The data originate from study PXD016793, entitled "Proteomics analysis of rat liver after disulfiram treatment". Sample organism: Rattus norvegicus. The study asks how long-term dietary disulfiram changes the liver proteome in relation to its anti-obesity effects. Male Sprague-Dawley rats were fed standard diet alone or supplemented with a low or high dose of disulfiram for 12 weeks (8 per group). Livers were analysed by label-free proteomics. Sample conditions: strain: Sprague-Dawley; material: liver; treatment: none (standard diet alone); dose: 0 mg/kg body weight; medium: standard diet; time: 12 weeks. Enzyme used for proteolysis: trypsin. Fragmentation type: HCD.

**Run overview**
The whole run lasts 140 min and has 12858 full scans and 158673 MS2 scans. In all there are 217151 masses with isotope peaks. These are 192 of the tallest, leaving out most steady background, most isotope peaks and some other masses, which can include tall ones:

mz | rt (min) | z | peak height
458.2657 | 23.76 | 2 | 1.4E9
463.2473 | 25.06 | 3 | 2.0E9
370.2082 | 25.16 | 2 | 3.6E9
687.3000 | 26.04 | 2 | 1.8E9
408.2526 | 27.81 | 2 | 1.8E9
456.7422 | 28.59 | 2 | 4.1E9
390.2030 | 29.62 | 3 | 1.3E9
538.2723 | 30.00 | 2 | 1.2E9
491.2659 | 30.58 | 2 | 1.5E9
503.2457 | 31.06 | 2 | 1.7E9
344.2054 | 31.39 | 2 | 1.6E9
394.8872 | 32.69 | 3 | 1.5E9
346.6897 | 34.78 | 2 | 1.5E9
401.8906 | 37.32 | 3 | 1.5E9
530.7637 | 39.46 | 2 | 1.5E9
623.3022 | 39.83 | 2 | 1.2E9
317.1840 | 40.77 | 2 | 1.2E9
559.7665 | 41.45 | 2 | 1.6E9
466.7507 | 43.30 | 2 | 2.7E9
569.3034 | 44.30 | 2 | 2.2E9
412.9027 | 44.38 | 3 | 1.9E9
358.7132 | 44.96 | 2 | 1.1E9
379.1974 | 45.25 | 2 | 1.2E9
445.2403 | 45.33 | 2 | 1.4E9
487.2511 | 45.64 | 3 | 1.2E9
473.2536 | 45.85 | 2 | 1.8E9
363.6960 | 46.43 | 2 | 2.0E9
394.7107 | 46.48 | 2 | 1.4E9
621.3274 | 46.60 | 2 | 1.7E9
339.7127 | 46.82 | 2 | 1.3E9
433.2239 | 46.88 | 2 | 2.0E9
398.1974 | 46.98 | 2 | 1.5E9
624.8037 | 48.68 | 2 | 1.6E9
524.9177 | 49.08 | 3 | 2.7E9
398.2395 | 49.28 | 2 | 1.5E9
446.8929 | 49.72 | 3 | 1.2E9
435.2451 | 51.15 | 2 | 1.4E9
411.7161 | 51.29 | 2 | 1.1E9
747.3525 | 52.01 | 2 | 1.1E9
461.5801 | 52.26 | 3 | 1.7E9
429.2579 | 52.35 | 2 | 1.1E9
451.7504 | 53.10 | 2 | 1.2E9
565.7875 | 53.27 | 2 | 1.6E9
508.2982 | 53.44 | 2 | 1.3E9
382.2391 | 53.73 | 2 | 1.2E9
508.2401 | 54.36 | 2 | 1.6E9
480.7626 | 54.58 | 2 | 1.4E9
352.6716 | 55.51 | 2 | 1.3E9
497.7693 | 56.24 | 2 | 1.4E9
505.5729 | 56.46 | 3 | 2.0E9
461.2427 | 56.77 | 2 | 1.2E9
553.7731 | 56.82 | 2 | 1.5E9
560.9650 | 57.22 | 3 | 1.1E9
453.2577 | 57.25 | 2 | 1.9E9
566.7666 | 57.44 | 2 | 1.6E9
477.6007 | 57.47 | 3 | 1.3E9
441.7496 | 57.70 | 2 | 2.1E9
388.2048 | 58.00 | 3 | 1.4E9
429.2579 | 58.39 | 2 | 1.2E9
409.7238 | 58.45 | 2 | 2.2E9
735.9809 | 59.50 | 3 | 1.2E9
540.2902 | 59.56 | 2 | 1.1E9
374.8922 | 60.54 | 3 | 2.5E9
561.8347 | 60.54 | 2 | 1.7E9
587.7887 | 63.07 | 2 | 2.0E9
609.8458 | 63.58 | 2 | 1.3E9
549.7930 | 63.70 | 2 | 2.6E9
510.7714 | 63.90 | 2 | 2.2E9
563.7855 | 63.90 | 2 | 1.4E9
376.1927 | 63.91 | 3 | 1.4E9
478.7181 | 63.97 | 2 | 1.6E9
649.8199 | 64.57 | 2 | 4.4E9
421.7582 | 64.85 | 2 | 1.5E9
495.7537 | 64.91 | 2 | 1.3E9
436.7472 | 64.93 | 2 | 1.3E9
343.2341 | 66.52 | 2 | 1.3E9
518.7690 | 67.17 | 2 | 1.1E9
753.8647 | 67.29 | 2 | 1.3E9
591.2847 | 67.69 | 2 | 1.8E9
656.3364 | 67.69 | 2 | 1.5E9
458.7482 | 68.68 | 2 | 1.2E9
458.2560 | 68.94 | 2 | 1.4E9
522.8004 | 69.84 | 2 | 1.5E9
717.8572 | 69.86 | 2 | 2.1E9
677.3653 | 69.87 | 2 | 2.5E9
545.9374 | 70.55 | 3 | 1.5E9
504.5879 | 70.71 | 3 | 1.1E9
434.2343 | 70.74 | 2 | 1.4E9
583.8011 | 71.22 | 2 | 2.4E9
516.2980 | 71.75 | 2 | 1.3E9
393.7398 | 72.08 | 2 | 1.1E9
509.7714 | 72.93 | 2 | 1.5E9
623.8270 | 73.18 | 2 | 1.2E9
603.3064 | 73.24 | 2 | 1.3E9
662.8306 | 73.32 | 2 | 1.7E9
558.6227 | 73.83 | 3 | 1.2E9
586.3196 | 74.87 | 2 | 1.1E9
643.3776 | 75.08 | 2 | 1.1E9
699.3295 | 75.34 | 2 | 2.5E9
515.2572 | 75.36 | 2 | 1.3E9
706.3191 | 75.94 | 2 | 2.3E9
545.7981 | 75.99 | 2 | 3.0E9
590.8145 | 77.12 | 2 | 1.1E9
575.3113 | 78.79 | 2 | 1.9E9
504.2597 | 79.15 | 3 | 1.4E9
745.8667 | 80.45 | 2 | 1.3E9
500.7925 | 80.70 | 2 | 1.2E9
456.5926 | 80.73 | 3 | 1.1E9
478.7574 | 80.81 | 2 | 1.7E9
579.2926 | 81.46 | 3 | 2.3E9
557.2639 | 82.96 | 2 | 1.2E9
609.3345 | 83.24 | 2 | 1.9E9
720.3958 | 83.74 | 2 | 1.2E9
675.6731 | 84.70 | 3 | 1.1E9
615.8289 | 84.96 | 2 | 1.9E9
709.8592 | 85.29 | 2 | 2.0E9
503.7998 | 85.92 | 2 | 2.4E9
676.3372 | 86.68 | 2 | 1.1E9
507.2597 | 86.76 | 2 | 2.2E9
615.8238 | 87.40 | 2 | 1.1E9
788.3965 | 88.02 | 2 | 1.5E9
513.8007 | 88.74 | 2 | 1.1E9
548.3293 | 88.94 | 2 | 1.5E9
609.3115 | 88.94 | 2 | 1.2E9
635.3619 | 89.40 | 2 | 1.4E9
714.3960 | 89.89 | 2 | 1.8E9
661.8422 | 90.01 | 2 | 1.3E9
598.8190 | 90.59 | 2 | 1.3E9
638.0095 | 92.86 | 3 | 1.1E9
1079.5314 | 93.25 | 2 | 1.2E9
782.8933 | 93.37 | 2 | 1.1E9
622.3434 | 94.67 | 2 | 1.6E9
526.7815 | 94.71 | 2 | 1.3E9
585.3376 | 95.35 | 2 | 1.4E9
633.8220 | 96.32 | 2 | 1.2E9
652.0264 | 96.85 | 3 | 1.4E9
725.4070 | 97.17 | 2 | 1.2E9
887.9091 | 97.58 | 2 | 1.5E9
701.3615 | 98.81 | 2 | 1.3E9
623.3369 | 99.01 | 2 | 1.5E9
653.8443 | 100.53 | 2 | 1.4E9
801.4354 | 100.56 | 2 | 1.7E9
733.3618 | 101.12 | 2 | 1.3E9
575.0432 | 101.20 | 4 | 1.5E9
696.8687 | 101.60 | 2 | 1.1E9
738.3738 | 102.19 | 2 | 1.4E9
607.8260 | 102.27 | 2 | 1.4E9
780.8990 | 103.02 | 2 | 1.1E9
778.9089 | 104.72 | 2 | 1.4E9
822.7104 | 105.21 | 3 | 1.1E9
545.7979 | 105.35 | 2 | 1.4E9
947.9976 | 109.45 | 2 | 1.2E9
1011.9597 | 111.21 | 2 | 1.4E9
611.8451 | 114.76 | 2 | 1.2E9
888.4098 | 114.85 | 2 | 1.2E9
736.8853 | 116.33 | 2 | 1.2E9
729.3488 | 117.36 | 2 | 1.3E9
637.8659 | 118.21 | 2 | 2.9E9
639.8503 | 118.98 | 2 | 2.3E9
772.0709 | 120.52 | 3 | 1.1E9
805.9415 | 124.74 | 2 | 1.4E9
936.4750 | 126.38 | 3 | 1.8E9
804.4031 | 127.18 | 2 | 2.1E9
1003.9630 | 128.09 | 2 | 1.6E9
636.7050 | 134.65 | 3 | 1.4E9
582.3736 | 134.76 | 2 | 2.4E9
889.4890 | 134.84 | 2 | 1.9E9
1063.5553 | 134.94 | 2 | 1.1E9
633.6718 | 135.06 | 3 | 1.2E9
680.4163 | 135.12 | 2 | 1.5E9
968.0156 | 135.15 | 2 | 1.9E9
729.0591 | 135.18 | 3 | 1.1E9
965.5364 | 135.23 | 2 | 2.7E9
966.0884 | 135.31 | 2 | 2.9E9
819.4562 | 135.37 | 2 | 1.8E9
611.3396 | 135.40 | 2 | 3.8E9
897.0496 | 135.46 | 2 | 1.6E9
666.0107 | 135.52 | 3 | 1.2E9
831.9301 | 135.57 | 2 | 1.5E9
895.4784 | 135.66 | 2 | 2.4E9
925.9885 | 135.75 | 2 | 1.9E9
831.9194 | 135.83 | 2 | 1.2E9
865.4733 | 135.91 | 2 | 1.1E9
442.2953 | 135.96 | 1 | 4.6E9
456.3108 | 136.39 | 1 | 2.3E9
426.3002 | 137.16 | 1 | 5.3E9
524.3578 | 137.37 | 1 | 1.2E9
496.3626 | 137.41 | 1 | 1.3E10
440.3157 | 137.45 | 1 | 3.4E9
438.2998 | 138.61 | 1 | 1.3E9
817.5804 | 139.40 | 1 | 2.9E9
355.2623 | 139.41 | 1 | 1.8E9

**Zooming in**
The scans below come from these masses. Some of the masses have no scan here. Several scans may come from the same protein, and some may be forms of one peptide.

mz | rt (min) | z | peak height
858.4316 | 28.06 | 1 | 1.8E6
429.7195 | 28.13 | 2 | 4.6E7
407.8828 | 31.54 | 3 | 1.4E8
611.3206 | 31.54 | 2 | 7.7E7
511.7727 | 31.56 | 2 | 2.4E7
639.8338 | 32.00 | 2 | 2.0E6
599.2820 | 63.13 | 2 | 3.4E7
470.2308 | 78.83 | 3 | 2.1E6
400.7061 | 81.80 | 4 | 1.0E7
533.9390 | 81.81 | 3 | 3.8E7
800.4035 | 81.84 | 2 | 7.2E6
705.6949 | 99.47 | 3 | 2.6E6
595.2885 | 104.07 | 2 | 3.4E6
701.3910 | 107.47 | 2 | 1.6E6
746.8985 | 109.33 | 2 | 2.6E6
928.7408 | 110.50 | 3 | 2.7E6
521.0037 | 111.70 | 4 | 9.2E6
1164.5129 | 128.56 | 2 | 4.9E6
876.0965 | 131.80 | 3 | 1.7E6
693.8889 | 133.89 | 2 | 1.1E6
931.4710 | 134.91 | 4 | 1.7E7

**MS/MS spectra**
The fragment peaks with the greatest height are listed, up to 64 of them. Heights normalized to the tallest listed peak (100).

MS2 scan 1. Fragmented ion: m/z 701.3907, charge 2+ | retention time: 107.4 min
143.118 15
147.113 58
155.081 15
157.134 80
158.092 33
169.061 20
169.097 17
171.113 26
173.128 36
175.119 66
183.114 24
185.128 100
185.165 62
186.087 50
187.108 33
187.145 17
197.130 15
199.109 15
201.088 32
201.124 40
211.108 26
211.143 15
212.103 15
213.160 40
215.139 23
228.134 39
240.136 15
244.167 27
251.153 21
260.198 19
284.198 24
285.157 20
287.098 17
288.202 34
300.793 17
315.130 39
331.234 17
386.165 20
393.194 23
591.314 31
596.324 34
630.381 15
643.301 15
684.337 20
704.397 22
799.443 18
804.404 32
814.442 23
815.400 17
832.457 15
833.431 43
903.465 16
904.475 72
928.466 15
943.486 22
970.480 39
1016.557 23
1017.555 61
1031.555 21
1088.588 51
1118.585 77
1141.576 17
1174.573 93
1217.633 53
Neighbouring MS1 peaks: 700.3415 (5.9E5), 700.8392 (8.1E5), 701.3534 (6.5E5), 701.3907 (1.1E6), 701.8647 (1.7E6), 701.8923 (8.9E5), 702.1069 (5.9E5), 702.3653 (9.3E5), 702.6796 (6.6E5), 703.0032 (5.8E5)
Fragment matches:
y1 +K: 147.113
y2 +L: 260.198
y3 +A: 331.234
y6 +VAE: 630.381
y7 +W(+15.99): 832.457
y9 +AQ: 1031.555
y10 +S: 1118.585
b2 +AL: 185.128
b3 +V: 284.198
y7-H2O: 814.442
y8-NH3: 943.486
a2: 157.134
Best match: ALVSAQW(+15.99)VAEALK 0.90

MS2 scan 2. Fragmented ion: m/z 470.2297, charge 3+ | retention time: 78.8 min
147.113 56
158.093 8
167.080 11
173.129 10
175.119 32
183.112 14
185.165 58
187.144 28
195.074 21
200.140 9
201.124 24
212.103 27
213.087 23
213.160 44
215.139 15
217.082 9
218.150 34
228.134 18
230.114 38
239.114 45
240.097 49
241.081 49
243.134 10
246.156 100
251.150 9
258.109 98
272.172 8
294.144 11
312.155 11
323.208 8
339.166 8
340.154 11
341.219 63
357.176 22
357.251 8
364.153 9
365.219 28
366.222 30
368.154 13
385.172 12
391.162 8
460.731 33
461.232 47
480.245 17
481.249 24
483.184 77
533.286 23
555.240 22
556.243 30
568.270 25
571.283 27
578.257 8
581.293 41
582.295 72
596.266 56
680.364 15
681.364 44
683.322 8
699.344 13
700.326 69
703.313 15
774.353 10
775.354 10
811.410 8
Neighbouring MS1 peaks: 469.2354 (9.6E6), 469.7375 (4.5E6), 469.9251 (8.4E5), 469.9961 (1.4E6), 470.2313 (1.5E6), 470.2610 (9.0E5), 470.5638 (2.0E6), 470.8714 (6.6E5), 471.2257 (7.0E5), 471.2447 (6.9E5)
Fragment matches:
y1 +R: 175.119
y2 +A: 246.156
y5 +N(-17.03)LD: 571.283
y6 +E: 700.326
b2 +TH: 239.114
b3 +E: 368.154
b4 +D: 483.184
b5 +I: 596.266
y1-NH3: 158.093
b5-H2O: 578.257
a5: 568.270
Best match: THEDILEN(-17.03)LDAR 0.70 or anything else 0.30

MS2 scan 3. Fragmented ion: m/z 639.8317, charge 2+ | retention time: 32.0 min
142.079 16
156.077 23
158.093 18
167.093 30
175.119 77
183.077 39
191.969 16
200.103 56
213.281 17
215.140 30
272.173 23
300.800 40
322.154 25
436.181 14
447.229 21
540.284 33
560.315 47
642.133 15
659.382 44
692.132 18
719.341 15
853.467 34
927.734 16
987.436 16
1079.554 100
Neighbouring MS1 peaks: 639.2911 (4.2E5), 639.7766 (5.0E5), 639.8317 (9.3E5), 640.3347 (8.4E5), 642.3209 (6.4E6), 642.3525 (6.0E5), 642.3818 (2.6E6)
Fragment matches:
y1 +R: 175.119
y4 +SQG: 447.229
y5 +I: 560.315
y6 +V: 659.382
y7 +H(+57.02): 853.467
y9 +PE: 1079.554
y9^2: 540.284
b2 +AQ: 200.103
b6: 719.341
y1-NH3: 158.093
b2-NH3: 183.077
Best match: AQPEH(+57.02)VISQGR 0.75 or anything else 0.25

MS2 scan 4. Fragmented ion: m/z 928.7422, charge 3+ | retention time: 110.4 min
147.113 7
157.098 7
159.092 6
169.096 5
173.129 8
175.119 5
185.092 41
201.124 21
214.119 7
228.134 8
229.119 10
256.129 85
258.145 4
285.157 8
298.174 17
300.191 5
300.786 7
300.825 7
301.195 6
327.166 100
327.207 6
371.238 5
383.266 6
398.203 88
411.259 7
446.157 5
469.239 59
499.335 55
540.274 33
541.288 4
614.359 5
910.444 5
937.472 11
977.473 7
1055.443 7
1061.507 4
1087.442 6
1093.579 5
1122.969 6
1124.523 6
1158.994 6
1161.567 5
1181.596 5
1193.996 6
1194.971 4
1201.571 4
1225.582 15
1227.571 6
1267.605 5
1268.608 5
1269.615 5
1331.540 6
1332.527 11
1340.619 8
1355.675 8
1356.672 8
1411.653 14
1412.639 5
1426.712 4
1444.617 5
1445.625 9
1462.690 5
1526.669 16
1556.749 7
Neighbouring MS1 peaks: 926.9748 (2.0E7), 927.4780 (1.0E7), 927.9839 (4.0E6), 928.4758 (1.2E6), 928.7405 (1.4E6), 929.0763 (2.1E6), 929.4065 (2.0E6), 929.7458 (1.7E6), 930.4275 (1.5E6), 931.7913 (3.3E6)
Fragment matches:
y1 +K: 147.113
y4 +PVR: 499.335
y5 +D: 614.359
y8 +SM(+15.99)E: 977.473
y9 +F: 1124.523
y10 +T: 1225.582
y11 +D: 1340.619
y12 +A: 1411.653
y13 +D: 1526.669
y19^2: 1087.442
y20^2 +A: 1122.969
y22^2 +AA: 1193.996
b2 +(+42.01)-AA: 185.092
b3 +A: 256.129
b4 +A: 327.166
b5 +A: 398.203
b6 +A: 469.239
b7 +A: 540.274
b16: 1444.617
a2: 157.098
a3: 228.134
int AAA: 214.119
int AAAA: 285.157
imm W: 159.092
Best match: (+42.01)-AAAAAAAAGDSDSWDADTFSM(+15.99)EDPVRK 0.99

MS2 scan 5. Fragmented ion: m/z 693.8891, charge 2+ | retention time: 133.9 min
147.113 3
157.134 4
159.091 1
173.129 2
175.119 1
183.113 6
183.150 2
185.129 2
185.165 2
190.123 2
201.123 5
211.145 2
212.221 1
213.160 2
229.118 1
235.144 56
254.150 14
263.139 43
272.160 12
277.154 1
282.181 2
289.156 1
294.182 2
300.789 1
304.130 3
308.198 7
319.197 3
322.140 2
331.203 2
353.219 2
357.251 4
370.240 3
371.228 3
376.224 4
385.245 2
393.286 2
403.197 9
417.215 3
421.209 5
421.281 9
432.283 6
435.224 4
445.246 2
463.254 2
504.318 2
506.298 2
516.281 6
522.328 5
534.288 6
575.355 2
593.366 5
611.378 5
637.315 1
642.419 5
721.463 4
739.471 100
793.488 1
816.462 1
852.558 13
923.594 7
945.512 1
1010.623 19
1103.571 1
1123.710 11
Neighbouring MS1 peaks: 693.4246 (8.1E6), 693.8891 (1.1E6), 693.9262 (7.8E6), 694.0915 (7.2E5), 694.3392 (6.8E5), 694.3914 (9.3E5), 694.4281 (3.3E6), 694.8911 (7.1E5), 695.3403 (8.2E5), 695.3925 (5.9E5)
Fragment matches: nothing assigned
Best match: not identified

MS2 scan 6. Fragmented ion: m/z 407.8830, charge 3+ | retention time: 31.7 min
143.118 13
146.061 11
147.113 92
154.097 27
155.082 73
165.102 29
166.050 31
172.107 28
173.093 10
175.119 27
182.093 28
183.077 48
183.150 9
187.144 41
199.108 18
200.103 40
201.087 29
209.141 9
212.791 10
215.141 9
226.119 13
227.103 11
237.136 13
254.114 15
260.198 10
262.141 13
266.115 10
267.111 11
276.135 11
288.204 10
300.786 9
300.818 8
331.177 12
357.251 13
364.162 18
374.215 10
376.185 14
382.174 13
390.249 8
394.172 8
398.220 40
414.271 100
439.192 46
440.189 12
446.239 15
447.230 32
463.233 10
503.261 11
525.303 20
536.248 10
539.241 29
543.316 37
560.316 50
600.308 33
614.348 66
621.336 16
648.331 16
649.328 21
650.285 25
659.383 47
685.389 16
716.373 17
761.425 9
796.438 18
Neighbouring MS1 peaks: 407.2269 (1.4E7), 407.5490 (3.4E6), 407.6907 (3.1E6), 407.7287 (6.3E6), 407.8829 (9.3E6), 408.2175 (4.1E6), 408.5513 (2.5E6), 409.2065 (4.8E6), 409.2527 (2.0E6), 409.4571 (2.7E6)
Fragment matches:
y1 +R: 175.119
y4 +SQG: 447.230
y5 +I: 560.316
y6 +V: 659.383
y7 +H: 796.438
b2 +AQ: 200.103
y9-NH3^2: 503.261
b2-H2O: 182.093
b2-NH3: 183.077
a2: 172.107
int PEH: 364.162
int PEHV: 463.233
Best match: AQPEHVISQGR 0.98
Probable second peptide in the scan: QAAEGPLK (2+), giving y1 147.113, y2 260.198, y3 357.251, y4 414.271, y5 543.316, y6 614.348, y7 685.389

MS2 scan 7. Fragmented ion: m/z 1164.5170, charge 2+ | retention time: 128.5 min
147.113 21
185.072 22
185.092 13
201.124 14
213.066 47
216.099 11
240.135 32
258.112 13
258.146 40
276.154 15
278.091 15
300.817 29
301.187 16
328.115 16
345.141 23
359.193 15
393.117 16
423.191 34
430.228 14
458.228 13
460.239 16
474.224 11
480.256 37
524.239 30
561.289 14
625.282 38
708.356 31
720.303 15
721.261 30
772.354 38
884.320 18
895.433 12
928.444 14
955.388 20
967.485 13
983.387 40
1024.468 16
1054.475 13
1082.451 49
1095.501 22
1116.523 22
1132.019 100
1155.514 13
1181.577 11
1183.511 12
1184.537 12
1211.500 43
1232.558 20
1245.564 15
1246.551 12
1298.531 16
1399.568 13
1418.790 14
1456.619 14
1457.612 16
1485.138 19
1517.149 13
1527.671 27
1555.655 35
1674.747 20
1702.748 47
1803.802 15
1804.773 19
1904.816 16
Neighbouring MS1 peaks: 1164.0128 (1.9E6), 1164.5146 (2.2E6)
Fragment matches: nothing assigned
Best match: unknown

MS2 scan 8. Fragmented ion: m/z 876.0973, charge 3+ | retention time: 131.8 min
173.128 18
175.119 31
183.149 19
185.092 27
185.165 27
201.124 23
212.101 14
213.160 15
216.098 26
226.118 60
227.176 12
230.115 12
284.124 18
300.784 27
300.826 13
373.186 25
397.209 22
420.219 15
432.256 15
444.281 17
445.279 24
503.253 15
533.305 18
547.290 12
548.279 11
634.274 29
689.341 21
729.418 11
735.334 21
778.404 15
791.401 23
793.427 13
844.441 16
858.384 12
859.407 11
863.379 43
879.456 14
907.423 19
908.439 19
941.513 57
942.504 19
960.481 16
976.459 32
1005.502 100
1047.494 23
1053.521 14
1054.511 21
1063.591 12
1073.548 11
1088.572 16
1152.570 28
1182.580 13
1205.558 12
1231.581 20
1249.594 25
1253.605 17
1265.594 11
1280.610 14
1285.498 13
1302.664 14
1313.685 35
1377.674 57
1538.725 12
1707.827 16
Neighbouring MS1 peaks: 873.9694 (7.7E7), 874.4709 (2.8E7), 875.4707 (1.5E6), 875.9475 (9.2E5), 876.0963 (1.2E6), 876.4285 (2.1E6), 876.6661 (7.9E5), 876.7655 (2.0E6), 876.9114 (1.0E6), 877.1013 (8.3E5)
Fragment matches:
y1 +R: 175.119
y4 +SAS: 420.219
y5 +L: 533.305
y7 +M(+15.99)I: 793.427
y7^2: 397.209
y8 +D: 908.439
y9 +P: 1005.502
y9^2: 503.253
y10 +F: 1152.570
y11 +Q: 1280.610
y12 +P: 1377.674
y12^2: 689.341
b6: 634.274
b7 +T: 735.334
b8 +Q: 863.379
b9 +I: 976.459
b10 +A: 1047.494
b12 +TT: 1249.594
y10-CH4SO: 1088.572
y12-CH4SO: 1313.685
b12-H2O: 1231.581
int PQF: 373.186
Best match: GHN(-17.03)GWVTQIATTPQFPDM(+15.99)ILSASR 0.65 or anything else 0.35

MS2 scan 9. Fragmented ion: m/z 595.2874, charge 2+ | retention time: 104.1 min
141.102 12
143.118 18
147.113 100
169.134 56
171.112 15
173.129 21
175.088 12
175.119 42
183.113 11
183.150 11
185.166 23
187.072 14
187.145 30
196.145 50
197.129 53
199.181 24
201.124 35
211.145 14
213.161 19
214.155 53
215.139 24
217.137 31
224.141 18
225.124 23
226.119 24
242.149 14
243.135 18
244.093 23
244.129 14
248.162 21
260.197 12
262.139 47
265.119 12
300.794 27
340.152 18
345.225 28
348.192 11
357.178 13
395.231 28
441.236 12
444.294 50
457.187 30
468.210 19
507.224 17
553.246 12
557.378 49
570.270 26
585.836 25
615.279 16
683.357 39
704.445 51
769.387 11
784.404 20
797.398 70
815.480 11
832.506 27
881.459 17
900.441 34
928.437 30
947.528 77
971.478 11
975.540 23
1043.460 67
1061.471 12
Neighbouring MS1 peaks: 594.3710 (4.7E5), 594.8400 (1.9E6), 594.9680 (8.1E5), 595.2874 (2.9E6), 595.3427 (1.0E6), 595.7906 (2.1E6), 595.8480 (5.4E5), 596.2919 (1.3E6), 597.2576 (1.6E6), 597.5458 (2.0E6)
Fragment matches:
y1 +K: 147.113
y2 +D: 262.139
y4 +NM: 507.224
b2 +QP: 226.119
b7: 683.357
b8 +N: 797.398
b9 +M: 928.437
b10 +D: 1043.460
y2-H2O: 244.129
a9: 900.441
Best match: QPGPVFGNMDK 0.90

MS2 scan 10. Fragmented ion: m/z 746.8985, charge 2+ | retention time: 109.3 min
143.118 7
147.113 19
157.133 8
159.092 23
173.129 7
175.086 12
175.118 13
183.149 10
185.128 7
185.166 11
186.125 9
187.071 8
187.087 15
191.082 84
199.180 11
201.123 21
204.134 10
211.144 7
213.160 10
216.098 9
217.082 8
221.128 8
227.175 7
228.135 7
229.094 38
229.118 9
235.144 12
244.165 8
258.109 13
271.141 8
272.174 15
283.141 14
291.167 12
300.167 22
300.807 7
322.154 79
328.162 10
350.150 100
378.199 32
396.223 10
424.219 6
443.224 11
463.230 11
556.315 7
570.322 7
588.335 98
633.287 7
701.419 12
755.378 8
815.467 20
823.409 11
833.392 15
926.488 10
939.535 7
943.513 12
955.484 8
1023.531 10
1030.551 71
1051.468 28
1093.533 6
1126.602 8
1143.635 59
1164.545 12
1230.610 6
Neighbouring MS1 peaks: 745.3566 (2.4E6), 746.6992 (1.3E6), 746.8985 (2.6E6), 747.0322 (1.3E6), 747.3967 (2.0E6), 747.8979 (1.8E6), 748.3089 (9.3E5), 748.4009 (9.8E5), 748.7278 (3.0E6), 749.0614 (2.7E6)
Fragment matches:
y1 +K: 147.113
y2 +G: 204.134
y3 +S: 291.167
y4 +S: 378.199
y6 +PI: 588.335
y7 +L: 701.419
y8 +N: 815.467
y9 +Q: 943.513
y10 +S: 1030.551
y11 +L: 1143.635
b2 +YW: 350.150
b3 +L: 463.230
y2-H2O: 186.125
y6-H2O: 570.322
y9-NH3: 926.488
y11-NH3: 1126.602
a2: 322.154
int LS-CO: 173.129
int LP-CO: 183.149
int LS: 201.123
int LP: 211.144
int SQ: 216.098
int NL: 228.135
int LSQN: 443.224
imm W: 159.092
Best match: YWLSQNLPISSGK 0.90

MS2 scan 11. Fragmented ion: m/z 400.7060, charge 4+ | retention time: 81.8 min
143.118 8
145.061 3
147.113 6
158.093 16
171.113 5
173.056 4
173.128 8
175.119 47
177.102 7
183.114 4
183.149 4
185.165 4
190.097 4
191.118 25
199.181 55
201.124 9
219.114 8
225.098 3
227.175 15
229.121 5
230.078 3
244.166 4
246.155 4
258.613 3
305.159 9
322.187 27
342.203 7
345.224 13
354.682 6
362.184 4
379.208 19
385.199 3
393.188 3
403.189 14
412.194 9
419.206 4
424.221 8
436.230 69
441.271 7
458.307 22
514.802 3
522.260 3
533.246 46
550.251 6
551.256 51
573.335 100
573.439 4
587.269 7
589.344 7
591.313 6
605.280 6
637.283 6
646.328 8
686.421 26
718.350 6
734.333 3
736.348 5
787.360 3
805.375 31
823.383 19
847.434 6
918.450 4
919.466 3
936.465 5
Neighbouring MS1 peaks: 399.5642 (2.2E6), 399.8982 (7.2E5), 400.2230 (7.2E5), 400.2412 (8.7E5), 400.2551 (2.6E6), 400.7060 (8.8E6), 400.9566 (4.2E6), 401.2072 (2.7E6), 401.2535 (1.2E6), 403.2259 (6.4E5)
Fragment matches:
y1 +R: 175.119
y2 +F: 322.187
y3 +G: 379.208
y4 +G: 436.230
y5 +D: 551.256
b2 +AF: 219.114
b5 +GHH: 550.251
b6 +S: 637.283
b7 +V: 736.348
b8 +S: 823.383
b8^2: 412.194
b9 +L: 936.465
y1-NH3: 158.093
y2-NH3: 305.159
y3-NH3: 362.184
y4-NH3: 419.206
y5-H2O: 533.246
y6-H2O: 646.328
y8-NH3: 847.434
y8-NH3^2: 424.221
b8-H2O: 805.375
b8-H2O^2: 403.189
b9-H2O: 918.450
a2: 191.118
a5: 522.260
int DG-CO: 145.061
int DG: 173.056
int SL-CO: 173.128
int SL-H2O: 183.114
int LL-CO: 199.181
int SL: 201.124
int HS: 225.098
int LL: 227.175
int DGG: 230.078
int LLD: 342.203
Best match: AFGHHSVSLLDGGFR 0.99

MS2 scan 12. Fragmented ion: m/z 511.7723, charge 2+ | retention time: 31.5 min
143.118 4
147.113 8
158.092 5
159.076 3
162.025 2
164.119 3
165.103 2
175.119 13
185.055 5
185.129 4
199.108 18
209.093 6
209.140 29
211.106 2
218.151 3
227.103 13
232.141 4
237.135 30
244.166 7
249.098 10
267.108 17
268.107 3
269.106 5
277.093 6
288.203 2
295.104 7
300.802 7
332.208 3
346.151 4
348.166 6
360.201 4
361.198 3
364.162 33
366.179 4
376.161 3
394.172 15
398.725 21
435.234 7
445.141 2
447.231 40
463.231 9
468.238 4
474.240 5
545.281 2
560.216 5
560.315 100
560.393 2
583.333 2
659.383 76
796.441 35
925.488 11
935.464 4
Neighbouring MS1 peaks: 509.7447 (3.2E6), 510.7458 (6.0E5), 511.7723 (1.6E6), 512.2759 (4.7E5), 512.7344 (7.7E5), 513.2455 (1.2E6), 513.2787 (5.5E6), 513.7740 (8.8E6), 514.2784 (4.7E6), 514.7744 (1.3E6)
Relative to scan 6, the neutral mass is about 199.10 Da lighter. The two peak together, so the shorter may have broken off the longer in the ion source. Recurring here: that scan's y1, y4, y5, y6 and y7.
Fragment matches:
y1 +R: 175.119
y2 +G: 232.141
y3 +Q: 360.201
y4 +S: 447.231
y5 +I: 560.315
y6 +V: 659.383
y7 +H: 796.441
y7^2: 398.725
y8 +E: 925.488
b2 +PE: 227.103
b3 +H: 364.162
b4 +V: 463.231
y1-NH3: 158.092
b2-H2O: 209.093
b3-H2O: 346.151
a2: 199.108
a4: 435.234
int HV-CO: 209.140
int HV: 237.135
int EH-H2O: 249.098
int EH: 267.108
int EHV-H2O: 348.166
int EHV: 366.179
Best match: PEHVISQGR 0.99

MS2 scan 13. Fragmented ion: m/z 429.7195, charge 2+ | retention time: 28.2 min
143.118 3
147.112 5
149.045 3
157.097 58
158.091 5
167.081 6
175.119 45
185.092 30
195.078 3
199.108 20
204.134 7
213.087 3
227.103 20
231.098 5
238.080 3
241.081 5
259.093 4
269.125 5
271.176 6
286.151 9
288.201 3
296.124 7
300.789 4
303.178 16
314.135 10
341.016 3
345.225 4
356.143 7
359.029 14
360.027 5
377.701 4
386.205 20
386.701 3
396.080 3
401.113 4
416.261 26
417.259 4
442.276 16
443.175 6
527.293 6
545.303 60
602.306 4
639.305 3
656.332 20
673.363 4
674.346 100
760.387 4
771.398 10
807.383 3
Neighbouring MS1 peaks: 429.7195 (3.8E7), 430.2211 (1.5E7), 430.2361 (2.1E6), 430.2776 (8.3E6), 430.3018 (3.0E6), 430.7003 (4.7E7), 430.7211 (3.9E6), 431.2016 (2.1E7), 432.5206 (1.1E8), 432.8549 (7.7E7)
Fragment matches:
y1 +R: 175.119
y2 +Q: 303.178
y3 +I: 416.261
y4 +E: 545.303
y5 +E: 674.346
y6 +P: 771.398
y6^2: 386.205
b2 +SP: 185.092
b3 +E: 314.135
b4 +E: 443.175
y1-NH3: 158.091
y2-NH3: 286.151
y4-H2O: 527.293
y5-H2O: 656.332
b2-H2O: 167.081
b3-H2O: 296.124
a2: 157.097
int PE-CO: 199.108
int PE: 227.103
int EE-CO: 231.098
int EE-H2O: 241.081
int EE: 259.093
int PEE: 356.143
Best match: SPEEIQR 0.99

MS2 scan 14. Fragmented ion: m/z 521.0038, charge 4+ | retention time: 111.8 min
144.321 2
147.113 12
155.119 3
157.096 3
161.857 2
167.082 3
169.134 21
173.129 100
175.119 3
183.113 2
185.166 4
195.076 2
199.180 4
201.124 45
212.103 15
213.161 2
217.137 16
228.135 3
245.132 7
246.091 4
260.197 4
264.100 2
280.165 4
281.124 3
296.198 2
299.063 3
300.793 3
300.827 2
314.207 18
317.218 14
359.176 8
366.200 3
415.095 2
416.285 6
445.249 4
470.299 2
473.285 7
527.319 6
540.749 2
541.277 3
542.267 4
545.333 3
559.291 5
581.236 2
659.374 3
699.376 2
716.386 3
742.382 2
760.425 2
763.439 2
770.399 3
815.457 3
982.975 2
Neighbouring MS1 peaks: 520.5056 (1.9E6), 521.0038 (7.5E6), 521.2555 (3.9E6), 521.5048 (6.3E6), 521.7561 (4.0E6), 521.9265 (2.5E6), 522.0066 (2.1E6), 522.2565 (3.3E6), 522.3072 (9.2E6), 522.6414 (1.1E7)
Fragment matches: nothing assigned
Best match: unknown

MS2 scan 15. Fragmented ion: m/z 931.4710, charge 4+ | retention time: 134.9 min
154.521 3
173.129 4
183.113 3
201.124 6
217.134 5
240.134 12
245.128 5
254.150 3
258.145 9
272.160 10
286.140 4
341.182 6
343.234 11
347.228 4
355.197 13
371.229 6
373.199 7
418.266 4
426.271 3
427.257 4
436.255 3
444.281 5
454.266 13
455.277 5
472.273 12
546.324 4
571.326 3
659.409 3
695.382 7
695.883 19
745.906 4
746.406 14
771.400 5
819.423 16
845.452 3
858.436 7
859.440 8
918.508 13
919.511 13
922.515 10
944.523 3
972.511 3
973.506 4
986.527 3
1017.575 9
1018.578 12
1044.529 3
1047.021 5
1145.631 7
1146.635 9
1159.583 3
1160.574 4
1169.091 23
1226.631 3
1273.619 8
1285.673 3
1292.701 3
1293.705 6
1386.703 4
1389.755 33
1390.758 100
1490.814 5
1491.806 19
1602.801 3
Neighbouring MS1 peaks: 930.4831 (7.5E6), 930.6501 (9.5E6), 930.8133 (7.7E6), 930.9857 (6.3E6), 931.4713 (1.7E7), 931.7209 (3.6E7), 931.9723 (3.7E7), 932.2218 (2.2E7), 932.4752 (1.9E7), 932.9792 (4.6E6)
Fragment matches:
y6: 771.400
y7 +S: 858.436
y8 +K: 986.527
y11 +GLE: 1285.673
y14 +TSE: 1602.801
y18^2: 1047.021
y20^2 +PF: 1169.091
b3 +DGI: 286.140
b12: 1159.583
b13 +N: 1273.619
b14 +I: 1386.703
y20-NH3^2: 1160.574
a3: 258.145
Best match: DGIEPGHIPGSVNIPFTEFLTSEGLEKSPEEIQR 0.90

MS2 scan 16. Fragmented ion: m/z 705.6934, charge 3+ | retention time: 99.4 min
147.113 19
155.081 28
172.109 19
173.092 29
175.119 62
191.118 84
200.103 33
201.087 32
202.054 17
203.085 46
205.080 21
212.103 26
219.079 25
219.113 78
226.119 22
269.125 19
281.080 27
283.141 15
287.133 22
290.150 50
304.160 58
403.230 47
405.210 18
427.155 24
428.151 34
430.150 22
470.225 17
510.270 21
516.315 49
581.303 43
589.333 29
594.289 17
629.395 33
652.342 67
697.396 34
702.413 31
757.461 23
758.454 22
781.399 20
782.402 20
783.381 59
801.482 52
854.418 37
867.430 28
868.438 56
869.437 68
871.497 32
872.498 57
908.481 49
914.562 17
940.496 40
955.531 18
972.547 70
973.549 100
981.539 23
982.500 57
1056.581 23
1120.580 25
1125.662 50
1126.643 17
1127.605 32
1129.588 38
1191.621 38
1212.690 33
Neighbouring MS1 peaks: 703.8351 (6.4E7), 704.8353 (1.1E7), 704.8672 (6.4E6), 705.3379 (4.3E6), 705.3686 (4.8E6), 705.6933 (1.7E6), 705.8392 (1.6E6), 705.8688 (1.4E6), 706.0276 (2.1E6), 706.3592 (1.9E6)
Fragment matches:
y1 +R: 175.119
y4 +STF: 510.270
y5 +A: 581.303
y6 +A: 652.342
y7 +M: 783.381
y8 +A: 854.418
b2 +AE: 201.087
b9: 908.481
a2: 173.092
Best match: AEATTLHIAPQGAAMAASTFR 0.90
Probable second peptide in the scan: AFAM(+15.99)TNQILVER (2+), giving b2 219.113, b3 290.150, y2 304.160, y3 403.230, y4 516.315, y5 629.395, y6 757.461, y7 871.497, y8 972.547

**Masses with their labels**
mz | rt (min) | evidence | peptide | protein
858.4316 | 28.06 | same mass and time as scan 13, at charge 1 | SPEEIQR | Mpst (or a close relative)
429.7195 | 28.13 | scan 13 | SPEEIQR | Mpst (or a close relative)
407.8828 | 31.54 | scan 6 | AQPEHVISQGR | Mpst
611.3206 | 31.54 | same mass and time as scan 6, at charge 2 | AQPEHVISQGR | Mpst
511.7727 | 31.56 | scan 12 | PEHVISQGR | Mpst
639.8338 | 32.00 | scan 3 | AQPEH(+57.02)VISQGR (uncertain) | Mpst, if the peptide is right
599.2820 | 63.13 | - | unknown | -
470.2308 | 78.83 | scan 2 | THEDILEN(-17.03)LDAR (uncertain) | Mpst, if the peptide is right
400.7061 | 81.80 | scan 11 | AFGHHSVSLLDGGFR | Mpst
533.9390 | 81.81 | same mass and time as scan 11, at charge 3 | AFGHHSVSLLDGGFR | Mpst
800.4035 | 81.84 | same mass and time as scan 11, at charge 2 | AFGHHSVSLLDGGFR | Mpst
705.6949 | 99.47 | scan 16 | AEATTLHIAPQGAAMAASTFR | Complement component C8 gamma chain (A6JT74)
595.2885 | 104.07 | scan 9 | QPGPVFGNMDK | Lman2l
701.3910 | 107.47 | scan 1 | ALVSAQW(+15.99)VAEALK | Mpst
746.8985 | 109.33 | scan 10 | YWLSQNLPISSGK | Mpst
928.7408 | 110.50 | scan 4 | (+42.01)-AAAAAAAAGDSDSWDADTFSM(+15.99)EDPVRK | Eif3j
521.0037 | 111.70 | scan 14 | unknown | -
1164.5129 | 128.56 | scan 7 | unknown | -
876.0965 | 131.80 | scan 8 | GHN(-17.03)GWVTQIATTPQFPDM(+15.99)ILSASR (uncertain) | Rack1, if the peptide is right
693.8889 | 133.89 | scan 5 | unknown | -
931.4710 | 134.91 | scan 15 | DGIEPGHIPGSVNIPFTEFLTSEGLEKSPEEIQR | Mpst

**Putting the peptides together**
- Scans 1, 6, 10, 11, 12, 13 and 15: 7 peptides of 3-mercaptopyruvate sulfurtransferase (Mpst, P97532). These scans cover residues 9-21, 119-146, 198-231 and 283-293 of its 297 residues. 1 of the peptides could also come from a close relative. Scans 2 and 3 may belong here too.